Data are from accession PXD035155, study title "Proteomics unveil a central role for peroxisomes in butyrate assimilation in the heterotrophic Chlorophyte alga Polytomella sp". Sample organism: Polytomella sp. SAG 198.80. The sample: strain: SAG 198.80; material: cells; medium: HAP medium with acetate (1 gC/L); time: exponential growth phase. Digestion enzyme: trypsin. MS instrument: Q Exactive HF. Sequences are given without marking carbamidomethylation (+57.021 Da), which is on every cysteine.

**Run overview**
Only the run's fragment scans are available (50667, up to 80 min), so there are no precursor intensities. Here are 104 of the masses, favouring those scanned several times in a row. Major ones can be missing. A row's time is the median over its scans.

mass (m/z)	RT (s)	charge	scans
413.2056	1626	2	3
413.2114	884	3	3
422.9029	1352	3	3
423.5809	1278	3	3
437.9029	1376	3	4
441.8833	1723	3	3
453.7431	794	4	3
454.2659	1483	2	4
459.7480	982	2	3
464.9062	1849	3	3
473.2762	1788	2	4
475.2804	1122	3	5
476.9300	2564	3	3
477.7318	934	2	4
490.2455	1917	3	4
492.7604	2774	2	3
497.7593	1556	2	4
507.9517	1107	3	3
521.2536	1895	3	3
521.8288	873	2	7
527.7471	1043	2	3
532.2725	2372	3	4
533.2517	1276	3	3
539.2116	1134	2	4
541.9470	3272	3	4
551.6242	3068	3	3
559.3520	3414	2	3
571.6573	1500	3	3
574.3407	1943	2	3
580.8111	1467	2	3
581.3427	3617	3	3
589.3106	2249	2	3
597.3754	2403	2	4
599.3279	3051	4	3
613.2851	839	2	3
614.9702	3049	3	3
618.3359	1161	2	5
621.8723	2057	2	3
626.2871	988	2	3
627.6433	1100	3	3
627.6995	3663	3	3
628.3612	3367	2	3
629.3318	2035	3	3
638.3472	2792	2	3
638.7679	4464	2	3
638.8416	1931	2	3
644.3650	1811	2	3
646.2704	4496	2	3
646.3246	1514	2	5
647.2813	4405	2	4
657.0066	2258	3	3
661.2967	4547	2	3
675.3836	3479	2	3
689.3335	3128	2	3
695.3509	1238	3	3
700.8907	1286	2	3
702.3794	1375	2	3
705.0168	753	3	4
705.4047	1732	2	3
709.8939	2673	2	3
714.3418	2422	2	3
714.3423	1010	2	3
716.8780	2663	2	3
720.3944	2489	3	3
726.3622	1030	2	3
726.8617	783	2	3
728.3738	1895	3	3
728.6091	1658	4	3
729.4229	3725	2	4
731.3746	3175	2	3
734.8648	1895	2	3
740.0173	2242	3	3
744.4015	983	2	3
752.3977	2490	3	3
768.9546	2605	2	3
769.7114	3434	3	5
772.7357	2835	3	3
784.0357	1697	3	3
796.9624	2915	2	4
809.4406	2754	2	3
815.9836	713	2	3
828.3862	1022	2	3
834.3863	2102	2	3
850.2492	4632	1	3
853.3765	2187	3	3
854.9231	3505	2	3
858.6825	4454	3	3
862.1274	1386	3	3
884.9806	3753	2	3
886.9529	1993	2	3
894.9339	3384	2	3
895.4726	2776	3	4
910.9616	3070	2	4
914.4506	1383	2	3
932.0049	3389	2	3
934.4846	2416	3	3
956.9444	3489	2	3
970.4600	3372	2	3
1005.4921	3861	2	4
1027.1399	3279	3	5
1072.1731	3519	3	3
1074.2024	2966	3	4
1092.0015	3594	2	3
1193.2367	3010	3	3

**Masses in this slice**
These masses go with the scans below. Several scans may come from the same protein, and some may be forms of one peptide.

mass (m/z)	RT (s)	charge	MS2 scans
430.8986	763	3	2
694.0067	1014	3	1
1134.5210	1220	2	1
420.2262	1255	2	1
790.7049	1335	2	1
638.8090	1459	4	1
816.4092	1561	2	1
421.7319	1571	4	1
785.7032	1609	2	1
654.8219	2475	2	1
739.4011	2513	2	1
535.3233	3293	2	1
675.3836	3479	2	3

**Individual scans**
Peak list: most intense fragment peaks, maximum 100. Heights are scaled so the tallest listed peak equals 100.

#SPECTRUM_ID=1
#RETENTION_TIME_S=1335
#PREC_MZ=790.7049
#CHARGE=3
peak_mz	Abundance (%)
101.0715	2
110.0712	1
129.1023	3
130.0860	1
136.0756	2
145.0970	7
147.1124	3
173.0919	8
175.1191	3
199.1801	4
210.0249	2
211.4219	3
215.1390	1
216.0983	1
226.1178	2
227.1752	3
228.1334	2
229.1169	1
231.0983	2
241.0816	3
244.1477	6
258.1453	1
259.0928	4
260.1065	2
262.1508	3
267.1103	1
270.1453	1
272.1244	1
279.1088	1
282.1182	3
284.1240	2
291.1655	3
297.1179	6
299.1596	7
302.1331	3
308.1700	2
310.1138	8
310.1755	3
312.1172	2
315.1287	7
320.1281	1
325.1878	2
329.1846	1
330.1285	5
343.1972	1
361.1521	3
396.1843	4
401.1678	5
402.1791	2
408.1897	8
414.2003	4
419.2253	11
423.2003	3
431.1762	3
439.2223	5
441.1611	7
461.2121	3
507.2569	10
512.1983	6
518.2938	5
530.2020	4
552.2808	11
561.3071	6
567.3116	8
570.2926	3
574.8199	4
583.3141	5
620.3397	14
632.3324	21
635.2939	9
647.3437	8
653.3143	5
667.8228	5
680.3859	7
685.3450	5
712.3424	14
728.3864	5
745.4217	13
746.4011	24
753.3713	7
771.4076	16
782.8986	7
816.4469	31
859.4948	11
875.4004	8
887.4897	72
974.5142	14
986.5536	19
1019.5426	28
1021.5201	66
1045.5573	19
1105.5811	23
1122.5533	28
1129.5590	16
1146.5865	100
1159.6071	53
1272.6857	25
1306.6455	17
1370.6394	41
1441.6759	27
Candidates:
- TAEEEAAVQATM(ox)TPDELKEYK | 0.99
Matched peaks: 101.07 = Q immonium, 129.10 = y(1)-H2O, 130.09 = y(1)-NH3, 136.08 = Y immonium, 145.10 = a(2), 147.11 = y(1), 173.09 = b(2), 272.12 = int EAA, 284.12 = b(3)-H2O, 302.13 = b(3), 310.18 = y(2), 312.12 = int AEE-H2O, 320.13 = int ATM(ox), 330.13 = int AEE, 401.17 = int EEAA, 431.18 = b(4), 439.22 = y(3), 567.31 = y(4), 635.29 = y(10)++, 680.39 = y(5), 712.34 = y(12)-H2O++, 1021.52 = y(8), 1122.55 = y(9), 1306.65 = y(11)-CH4SO, 1370.64 = y(11), 1441.68 = y(12)

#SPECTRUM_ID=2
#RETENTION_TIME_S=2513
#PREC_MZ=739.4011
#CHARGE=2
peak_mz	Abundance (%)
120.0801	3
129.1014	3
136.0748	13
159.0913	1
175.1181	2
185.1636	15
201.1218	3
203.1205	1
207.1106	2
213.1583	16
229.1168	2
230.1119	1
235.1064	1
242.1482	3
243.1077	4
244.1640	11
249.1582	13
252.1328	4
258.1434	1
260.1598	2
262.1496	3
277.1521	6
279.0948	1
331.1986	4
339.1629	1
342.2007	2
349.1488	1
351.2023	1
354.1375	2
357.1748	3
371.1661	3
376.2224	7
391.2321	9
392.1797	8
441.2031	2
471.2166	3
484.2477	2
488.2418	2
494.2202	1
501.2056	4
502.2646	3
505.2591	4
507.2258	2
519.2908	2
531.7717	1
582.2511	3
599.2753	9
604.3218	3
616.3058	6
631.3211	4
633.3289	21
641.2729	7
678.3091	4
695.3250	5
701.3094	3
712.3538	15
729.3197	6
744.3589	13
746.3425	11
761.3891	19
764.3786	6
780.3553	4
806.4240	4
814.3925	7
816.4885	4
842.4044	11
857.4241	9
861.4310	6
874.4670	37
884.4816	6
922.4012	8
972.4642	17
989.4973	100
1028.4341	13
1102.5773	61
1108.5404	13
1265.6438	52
Candidates:
- VLYLDLQNQFPK | 0.99
Matched peaks: 120.08 = F immonium, 129.10 = y(1)-H2O, 136.07 = Y immonium, 185.16 = a(2), 201.12 = int LD-CO, 213.16 = b(2), 229.12 = int LD, 242.15 = int LQ, 243.11 = int QN, 244.16 = y(2), 249.16 = int LY-CO, 277.15 = int LY, 342.20 = int LDL, 357.17 = int DLQ, 371.17 = int QNQ, 376.22 = b(3), 391.23 = y(3), 392.18 = int YLD, 471.22 = int DLQN, 484.25 = int LQNQ, 502.26 = y(4)-NH3, 505.26 = int LYLD, 519.29 = y(4), 604.32 = b(5), 616.31 = y(5)-NH3, 633.33 = y(5), 744.36 = y(6)-NH3, 761.39 = y(6), 874.47 = y(7), 972.46 = y(8)-NH3, 989.50 = y(8), 1102.58 = y(9), 1265.64 = y(10)

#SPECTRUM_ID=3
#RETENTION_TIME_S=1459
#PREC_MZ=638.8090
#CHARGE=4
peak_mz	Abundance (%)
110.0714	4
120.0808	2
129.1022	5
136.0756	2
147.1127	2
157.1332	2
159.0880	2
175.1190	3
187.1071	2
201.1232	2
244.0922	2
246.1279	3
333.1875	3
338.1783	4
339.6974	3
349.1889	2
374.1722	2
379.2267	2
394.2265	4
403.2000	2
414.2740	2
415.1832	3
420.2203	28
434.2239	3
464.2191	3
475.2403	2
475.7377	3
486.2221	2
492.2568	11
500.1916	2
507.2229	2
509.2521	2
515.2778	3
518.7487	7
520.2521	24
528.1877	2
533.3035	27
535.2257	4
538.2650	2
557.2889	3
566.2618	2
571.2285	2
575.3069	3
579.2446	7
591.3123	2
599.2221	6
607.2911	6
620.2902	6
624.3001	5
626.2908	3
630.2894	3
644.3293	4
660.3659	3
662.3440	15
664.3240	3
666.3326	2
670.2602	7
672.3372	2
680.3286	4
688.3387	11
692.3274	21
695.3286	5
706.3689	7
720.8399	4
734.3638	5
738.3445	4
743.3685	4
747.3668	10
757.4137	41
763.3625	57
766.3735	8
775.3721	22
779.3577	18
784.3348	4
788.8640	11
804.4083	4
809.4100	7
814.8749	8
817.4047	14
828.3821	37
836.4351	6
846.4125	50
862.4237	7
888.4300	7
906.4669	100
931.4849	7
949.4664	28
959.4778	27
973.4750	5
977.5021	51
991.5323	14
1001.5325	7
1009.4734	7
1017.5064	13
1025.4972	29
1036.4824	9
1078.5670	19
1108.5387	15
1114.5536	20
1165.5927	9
Candidates:
- EATVHPASALADM(ox)QHAPFEISTGR | 0.99
Matched peaks: 110.07 = H immonium, 120.08 = F immonium, 175.12 = y(1), 201.12 = int TV, 333.19 = y(3), 374.17 = int PFE, 403.20 = y(4)-NH3, 420.22 = y(4), 520.25 = b(5)-H2O, 528.19 = int DM(ox)QH, 533.30 = y(5), 538.27 = b(5), 644.33 = y(6)-H2O, 662.34 = y(6), 672.34 = y(19)+++, 688.34 = b(7)-H2O, 695.33 = y(12)++, 775.37 = b(8)-H2O, 779.36 = b(15)-H2O++, 809.41 = y(7), 814.87 = b(16)-H2O++, 846.41 = b(9)-H2O, 906.47 = y(8), 977.50 = b(10), 1114.55 = y(10)

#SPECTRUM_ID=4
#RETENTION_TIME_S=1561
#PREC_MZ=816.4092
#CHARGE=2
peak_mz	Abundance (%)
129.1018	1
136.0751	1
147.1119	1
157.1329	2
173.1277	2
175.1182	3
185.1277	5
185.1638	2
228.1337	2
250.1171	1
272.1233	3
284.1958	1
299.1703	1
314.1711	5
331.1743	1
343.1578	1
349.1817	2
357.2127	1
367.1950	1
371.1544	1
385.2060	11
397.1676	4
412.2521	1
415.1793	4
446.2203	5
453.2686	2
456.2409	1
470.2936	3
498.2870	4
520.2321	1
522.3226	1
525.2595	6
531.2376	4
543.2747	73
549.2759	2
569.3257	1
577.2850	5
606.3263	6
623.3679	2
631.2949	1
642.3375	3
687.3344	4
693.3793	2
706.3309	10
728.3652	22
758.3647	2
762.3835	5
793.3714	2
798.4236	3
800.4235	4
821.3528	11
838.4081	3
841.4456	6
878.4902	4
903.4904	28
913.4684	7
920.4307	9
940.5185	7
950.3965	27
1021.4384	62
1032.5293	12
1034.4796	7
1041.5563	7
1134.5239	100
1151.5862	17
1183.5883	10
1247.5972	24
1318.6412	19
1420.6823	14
Candidates:
- LAEAILAEDESESVR | 0.99
Matched peaks: 157.13 = a(2), 175.12 = y(1), 185.13 = b(2), 272.12 = int AEA, 314.17 = b(3), 357.21 = a(4), 367.20 = b(4)-H2O, 385.21 = b(4), 470.29 = a(5), 498.29 = b(5), 577.29 = y(5), 706.33 = y(6), 821.35 = y(7), 950.40 = y(8), 1021.44 = y(9), 1134.52 = y(10), 1247.60 = y(11), 1318.64 = y(12)

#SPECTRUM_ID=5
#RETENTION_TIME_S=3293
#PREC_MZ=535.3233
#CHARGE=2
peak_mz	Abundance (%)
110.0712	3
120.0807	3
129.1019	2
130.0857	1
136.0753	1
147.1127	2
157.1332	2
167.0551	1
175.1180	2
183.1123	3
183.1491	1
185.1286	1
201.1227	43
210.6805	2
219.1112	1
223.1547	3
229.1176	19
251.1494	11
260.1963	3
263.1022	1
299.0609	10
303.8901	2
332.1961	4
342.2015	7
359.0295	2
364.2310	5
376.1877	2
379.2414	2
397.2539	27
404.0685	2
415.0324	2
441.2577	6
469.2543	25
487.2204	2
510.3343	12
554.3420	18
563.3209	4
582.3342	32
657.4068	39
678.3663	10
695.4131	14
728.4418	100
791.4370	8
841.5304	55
Candidates:
- DLLAFLHLK | 0.99
Matched peaks: 110.07 = H immonium, 120.08 = F immonium, 129.10 = y(1)-H2O, 130.09 = y(1)-NH3, 147.11 = y(1), 157.13 = int LA-CO, 185.13 = int LA, 201.12 = a(2), 219.11 = int AF, 223.15 = int LH-CO, 229.12 = b(2), 251.15 = int LH, 260.20 = y(2), 332.20 = int LAF, 342.20 = b(3), 364.23 = int LHL, 379.24 = y(3)-H2O, 397.25 = y(3), 469.25 = int AFLH, 510.33 = y(4), 657.41 = y(5), 728.44 = y(6), 841.53 = y(7)

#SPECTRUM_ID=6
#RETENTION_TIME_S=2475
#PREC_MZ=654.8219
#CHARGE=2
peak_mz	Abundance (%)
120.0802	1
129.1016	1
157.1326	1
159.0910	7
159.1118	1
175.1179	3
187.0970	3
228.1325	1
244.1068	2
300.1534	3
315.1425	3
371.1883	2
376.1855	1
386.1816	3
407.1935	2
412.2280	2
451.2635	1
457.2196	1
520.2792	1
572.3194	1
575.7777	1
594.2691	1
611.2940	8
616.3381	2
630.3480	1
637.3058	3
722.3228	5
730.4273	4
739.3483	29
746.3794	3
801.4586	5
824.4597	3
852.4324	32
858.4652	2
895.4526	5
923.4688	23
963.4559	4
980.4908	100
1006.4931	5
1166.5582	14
Candidates:
- AAWGAIQCYLR | 0.99
Matched peaks: 159.09 = W immonium, 175.12 = y(1), 244.11 = int WG, 315.14 = int AWG, 386.18 = b(4), 451.26 = y(3), 457.22 = b(5), 594.27 = y(4)-NH3, 611.29 = y(4), 722.32 = y(5)-NH3, 739.35 = y(5), 852.43 = y(6), 923.47 = y(7), 963.46 = y(8)-NH3, 980.49 = y(8), 1166.56 = y(9)

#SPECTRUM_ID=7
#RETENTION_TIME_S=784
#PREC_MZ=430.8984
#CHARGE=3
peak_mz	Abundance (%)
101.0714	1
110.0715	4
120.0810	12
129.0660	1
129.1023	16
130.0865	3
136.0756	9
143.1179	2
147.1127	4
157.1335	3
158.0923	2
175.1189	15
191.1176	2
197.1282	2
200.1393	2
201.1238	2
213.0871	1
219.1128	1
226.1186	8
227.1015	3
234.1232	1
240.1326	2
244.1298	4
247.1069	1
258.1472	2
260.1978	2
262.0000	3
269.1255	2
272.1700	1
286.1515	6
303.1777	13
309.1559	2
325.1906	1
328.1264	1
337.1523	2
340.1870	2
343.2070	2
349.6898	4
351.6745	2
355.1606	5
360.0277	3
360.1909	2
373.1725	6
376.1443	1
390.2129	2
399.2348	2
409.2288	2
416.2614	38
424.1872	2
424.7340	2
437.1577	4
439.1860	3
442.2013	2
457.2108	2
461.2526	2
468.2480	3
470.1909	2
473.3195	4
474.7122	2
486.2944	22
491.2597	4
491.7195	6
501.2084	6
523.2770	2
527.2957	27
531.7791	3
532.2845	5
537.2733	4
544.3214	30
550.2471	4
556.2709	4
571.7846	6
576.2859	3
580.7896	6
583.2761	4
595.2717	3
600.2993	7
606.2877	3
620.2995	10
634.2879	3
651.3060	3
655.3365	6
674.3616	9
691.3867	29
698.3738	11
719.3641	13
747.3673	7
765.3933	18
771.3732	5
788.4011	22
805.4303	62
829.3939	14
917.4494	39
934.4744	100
Candidates:
- IDKENFQIQR | 0.99
Matched peaks: 101.07 = Q immonium, 120.08 = F immonium, 158.09 = y(1)-NH3, 175.12 = y(1), 201.12 = a(2), 240.13 = int KE-H2O, 244.13 = int DK, 258.15 = int KE, 286.15 = y(2)-NH3, 303.18 = y(2), 340.19 = b(3)-NH3, 355.16 = int DKE-H2O, 373.17 = int DKE, 399.23 = y(3)-NH3, 416.26 = y(3), 468.25 = b(4)-H2O, 523.28 = y(8)-NH3++, 527.30 = y(4)-NH3, 544.32 = y(4), 580.79 = y(9)-NH3++, 583.28 = b(5)-NH3, 600.30 = b(5), 674.36 = y(5)-NH3, 691.39 = y(5), 747.37 = b(6), 788.40 = y(6)-NH3, 805.43 = y(6), 917.45 = y(7)-NH3, 934.47 = y(7)

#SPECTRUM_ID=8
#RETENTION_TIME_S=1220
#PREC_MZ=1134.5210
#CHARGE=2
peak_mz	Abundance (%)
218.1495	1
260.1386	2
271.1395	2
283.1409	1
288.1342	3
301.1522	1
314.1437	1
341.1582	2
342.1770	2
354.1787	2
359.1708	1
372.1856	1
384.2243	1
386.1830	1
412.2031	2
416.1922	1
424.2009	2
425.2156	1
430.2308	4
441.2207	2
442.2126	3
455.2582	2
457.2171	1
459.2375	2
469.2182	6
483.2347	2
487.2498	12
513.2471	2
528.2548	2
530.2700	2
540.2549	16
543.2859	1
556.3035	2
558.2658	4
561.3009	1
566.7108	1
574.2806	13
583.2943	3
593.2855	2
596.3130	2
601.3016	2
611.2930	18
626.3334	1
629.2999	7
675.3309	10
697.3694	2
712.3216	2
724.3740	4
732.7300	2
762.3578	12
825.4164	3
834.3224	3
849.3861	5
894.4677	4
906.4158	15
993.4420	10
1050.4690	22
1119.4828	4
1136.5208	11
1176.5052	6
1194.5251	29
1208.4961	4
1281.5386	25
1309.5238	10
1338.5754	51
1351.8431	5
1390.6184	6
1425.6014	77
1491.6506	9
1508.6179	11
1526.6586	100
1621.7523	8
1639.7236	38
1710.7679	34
Candidates:
- TWAGAAALTSGSGSGSGSSTSGPDAK | 0.99
Matched peaks: 218.15 = y(2), 260.14 = a(2), 271.14 = int AGAA, 288.13 = b(2), 341.16 = b(3)-H2O, 359.17 = b(3), 386.18 = int WAGA, 416.19 = b(4), 430.23 = y(4), 469.22 = b(5)-H2O, 487.25 = y(5), 530.27 = a(6), 540.25 = b(6)-H2O, 558.27 = b(6), 574.28 = y(6), 611.29 = b(7)-H2O, 629.30 = b(7), 675.33 = y(7), 724.37 = b(8)-H2O, 762.36 = y(8), 825.42 = b(9)-H2O, 849.39 = y(9), 906.42 = y(10), 993.44 = y(11), 1050.47 = y(12), 1119.48 = y(13)-H2O, 1176.51 = y(14)-H2O, 1194.53 = y(14), 1281.54 = y(15), 1338.58 = y(16), 1425.60 = y(17), 1508.62 = y(18)-H2O, 1526.66 = y(18), 1621.75 = y(19)-H2O, 1639.72 = y(19), 1710.77 = y(20)

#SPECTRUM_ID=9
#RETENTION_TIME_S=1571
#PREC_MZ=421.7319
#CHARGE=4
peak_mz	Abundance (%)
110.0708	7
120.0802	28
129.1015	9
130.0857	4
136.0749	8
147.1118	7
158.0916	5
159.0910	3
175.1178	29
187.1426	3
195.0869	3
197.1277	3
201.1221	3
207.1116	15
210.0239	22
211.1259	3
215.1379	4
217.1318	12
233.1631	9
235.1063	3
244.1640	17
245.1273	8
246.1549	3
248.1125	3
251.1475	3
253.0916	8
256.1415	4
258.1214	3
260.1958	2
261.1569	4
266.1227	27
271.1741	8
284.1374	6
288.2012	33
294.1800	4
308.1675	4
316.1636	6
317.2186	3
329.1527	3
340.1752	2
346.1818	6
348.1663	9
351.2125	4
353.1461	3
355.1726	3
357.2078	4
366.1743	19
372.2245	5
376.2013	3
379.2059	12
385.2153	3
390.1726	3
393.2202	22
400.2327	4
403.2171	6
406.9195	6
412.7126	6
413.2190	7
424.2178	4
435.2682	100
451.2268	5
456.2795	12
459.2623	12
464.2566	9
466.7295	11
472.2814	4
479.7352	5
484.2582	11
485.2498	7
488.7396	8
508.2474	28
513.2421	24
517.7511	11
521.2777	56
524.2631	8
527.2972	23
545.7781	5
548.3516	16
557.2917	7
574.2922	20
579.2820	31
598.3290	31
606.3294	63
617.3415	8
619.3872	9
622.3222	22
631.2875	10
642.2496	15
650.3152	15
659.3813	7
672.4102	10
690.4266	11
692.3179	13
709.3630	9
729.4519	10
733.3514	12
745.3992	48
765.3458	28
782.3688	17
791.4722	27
Candidates:
- AGHIEAADKTAALFLR | 0.99
Matched peaks: 110.07 = H immonium, 120.08 = F immonium, 158.09 = y(1)-NH3, 175.12 = y(1), 248.11 = b(3)-H2O, 266.12 = b(3), 271.17 = y(2)-NH3, 288.20 = y(2), 308.17 = int GHI, 351.21 = a(4), 357.21 = int TAAL, 372.22 = int KTAA, 379.21 = b(4), 435.27 = y(3), 451.23 = int HIEA, 488.74 = b(10)-H2O++, 508.25 = b(5), 524.26 = b(11)-H2O++, 548.35 = y(4), 579.28 = b(6), 619.39 = y(5), 622.32 = a(7), 650.32 = b(7), 690.43 = y(6), 765.35 = b(8), 791.47 = y(7)

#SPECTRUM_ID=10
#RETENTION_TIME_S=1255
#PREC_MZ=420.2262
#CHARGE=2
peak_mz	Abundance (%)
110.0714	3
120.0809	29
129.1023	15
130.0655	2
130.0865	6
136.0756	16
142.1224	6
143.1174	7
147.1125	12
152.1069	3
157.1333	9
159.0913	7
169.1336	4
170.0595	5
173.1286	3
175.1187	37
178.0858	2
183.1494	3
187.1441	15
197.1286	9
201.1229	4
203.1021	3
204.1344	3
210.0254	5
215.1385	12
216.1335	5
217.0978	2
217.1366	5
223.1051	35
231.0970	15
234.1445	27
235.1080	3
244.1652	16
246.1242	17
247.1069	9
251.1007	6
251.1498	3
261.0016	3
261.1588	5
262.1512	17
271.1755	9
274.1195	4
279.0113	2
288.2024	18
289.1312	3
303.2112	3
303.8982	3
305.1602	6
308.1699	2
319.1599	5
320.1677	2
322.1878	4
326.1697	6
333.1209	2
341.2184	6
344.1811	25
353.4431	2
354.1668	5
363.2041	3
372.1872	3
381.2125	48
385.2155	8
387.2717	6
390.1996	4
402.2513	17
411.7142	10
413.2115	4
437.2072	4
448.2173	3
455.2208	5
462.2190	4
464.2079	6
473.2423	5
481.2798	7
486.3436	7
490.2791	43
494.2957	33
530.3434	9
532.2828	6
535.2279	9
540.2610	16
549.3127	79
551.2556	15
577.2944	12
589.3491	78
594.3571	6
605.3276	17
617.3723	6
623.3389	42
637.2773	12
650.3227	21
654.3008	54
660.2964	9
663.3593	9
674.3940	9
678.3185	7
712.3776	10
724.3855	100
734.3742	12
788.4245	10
Candidates: none found
Seems to contain ions of: LTELFSK (2+), giving 147.11 = y(1), 215.14 = b(2), 234.14 = y(2), 344.18 = b(3), 381.21 = y(3), 494.30 = y(4), 623.34 = y(5), 724.39 = y(6)

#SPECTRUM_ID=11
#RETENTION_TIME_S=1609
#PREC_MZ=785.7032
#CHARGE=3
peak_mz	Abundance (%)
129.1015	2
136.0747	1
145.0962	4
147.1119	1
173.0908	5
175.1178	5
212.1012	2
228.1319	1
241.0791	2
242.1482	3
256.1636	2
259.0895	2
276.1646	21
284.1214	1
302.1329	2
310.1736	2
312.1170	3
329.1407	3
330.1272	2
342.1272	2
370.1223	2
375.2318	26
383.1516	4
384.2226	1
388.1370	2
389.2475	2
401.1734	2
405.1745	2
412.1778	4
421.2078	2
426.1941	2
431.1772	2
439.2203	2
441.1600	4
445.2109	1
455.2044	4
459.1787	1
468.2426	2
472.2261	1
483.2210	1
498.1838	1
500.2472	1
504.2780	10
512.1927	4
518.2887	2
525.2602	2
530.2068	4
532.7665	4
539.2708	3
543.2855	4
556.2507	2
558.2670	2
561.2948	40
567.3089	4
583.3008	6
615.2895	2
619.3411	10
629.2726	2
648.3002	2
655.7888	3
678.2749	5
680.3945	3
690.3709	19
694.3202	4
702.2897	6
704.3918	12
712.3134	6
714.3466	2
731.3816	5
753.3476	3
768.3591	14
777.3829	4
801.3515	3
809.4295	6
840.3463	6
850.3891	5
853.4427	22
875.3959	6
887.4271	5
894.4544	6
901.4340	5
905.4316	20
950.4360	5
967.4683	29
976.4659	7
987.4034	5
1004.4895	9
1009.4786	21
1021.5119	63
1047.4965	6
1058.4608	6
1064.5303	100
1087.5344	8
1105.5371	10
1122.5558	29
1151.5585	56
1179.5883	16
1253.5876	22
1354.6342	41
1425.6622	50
Candidates:
- TAEEEAAVQATMTPDELKEYK isolated at M+1 | 0.98
Matched peaks: 129.10 = y(1)-H2O, 136.07 = Y immonium, 145.10 = a(2), 147.11 = y(1), 173.09 = b(2), 242.15 = int AAV, 284.12 = b(3)-H2O, 302.13 = b(3), 310.17 = y(2), 312.12 = int AEE-H2O, 330.13 = int AEE, 342.13 = int PDE, 405.17 = int ATMT, 421.21 = y(3)-H2O, 431.18 = b(4), 439.22 = y(3), 567.31 = y(4), 583.30 = int PDELK, 680.39 = y(5), 702.29 = b(7), 768.36 = y(13)-H2O++, 777.38 = y(13)++, 801.35 = b(8), 809.43 = y(6), 1004.49 = y(8)-NH3, 1021.51 = y(8), 1105.54 = y(9)-NH3, 1122.56 = y(9), 1253.59 = y(10), 1354.63 = y(11), 1425.66 = y(12)

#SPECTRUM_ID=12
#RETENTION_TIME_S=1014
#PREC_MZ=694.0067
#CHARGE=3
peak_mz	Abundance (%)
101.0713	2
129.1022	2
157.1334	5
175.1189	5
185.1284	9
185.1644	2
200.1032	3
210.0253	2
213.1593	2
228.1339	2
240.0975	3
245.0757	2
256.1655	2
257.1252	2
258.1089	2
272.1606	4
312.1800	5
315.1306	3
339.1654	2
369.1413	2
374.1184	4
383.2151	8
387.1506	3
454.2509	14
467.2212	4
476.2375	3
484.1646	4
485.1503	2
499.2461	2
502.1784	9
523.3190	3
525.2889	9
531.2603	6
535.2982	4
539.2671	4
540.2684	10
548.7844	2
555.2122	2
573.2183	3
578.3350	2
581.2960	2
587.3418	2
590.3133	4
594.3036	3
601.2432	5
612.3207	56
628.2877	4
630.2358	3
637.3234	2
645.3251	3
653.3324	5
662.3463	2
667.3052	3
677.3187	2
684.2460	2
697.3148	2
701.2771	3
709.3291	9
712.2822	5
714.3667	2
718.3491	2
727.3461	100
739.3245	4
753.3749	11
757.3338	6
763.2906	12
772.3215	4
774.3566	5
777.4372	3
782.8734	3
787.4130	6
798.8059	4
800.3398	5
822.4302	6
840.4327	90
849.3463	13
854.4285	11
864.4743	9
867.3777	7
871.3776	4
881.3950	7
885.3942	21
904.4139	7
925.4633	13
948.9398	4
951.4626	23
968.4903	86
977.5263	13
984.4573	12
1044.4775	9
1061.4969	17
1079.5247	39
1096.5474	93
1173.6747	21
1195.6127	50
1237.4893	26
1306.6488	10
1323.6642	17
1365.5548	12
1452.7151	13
Candidates:
- LAAQDEEQVQQLDSAAAHR | 0.99
Matched peaks: 101.07 = Q immonium, 157.13 = a(2), 175.12 = y(1), 185.13 = b(2), 200.10 = int AQ, 228.13 = int QV, 240.10 = int EQ-H2O, 245.08 = int DE, 256.17 = b(3), 257.13 = int QQ, 258.11 = int EQ, 312.18 = y(2), 315.13 = int AQD, 369.14 = int EEQ-H2O, 374.12 = int DEE, 383.22 = y(3), 387.15 = int EEQ, 454.25 = y(4), 476.24 = y(9)-NH3++, 499.25 = b(5), 502.18 = int QDEE, 525.29 = y(5), 540.27 = y(10)-NH3++, 548.78 = y(10)++, 594.30 = y(6)-H2O, 612.32 = y(6), 628.29 = b(6), 653.33 = y(12)-H2O++, 662.35 = y(12)++, 709.33 = y(7)-H2O, 718.35 = y(13)-NH3++, 727.35 = y(7), 739.32 = b(7)-H2O, 757.33 = b(7), 782.87 = y(14)-NH3++, 822.43 = y(8)-H2O, 840.43 = y(8), 867.38 = b(8)-H2O, 885.39 = b(8), 904.41 = y(16)-NH3++, 951.46 = y(9)-NH3, 968.49 = y(9), 984.46 = b(9), 1079.52 = y(10)-NH3, 1096.55 = y(10), 1195.61 = y(11), 1306.65 = y(12)-NH3, 1323.66 = y(12), 1452.72 = y(13)

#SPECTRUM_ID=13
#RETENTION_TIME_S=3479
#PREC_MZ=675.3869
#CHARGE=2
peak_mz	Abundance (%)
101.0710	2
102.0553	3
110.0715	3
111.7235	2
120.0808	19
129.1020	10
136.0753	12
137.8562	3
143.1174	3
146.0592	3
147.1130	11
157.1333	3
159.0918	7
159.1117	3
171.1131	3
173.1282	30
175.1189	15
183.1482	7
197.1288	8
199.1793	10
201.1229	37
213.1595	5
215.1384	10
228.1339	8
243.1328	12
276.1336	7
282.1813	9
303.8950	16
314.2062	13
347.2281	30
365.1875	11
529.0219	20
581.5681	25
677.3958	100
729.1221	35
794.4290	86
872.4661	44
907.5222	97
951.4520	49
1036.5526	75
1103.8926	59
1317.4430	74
Candidates:
- SLLELFNSVSLK | 0.99
Matched peaks: 102.06 = E immonium, 120.08 = F immonium, 129.10 = y(1)-H2O, 147.11 = y(1), 173.13 = a(2), 201.12 = b(2), 215.14 = int LE-CO, 243.13 = int LE, 314.21 = b(3), 347.23 = y(3), 907.52 = y(8)

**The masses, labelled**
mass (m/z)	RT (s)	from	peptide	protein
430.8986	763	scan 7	IDKENFQIQR	Uncharacterized protein (A0A7S0UW67)
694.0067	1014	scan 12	LAAQDEEQVQQLDSAAAHR	Uncharacterized protein (A0A7S0UW67)
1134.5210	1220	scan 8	TWAGAAALTSGSGSGSGSSTSGPDAK	Uncharacterized protein (A0A7S0UW67)
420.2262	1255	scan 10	unknown	-
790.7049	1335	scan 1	TAEEEAAVQATM(ox)TPDELKEYK	Uncharacterized protein (A0A7S0UW67)
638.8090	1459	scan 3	EATVHPASALADM(ox)QHAPFEISTGR	Uncharacterized protein (A0A7S0UW67)
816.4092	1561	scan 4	LAEAILAEDESESVR	R3H domain-containing protein (A0A7S0YCG1)
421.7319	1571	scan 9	AGHIEAADKTAALFLR	Uncharacterized protein (A0A7S0UW67)
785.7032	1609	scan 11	TAEEEAAVQATMTPDELKEYK isolated at M+1	Uncharacterized protein (A0A7S0UW67)
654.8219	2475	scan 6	AAWGAIQCYLR	Uncharacterized protein (A0A7S0UW67)
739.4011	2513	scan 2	VLYLDLQNQFPK	Uncharacterized protein (A0A7S0UW67)
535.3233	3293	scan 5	DLLAFLHLK	Uncharacterized protein (A0A7S0UW67)
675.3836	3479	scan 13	SLLELFNSVSLK	R3H domain-containing protein (A0A7S0YCG1)

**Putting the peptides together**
- Scans 1, 2, 3, 5, 6, 7, 8, 9, 11 and 12: 9 peptides of Uncharacterized protein (PPAR00522_LOCUS9588, A0A7S0UW67, Polytomella parva). These scans cover residues 132-141, 267-294, 340-365, 389-400, 587-626, 690-700 and 711-731 of its 746 residues.
- Scans 4 and 13: 2 peptides of R3H domain-containing protein (PPAR00522_LOCUS5020, A0A7S0YCG1, Polytomella parva). These scans cover residues 109-120 and 303-317 of its 465 residues.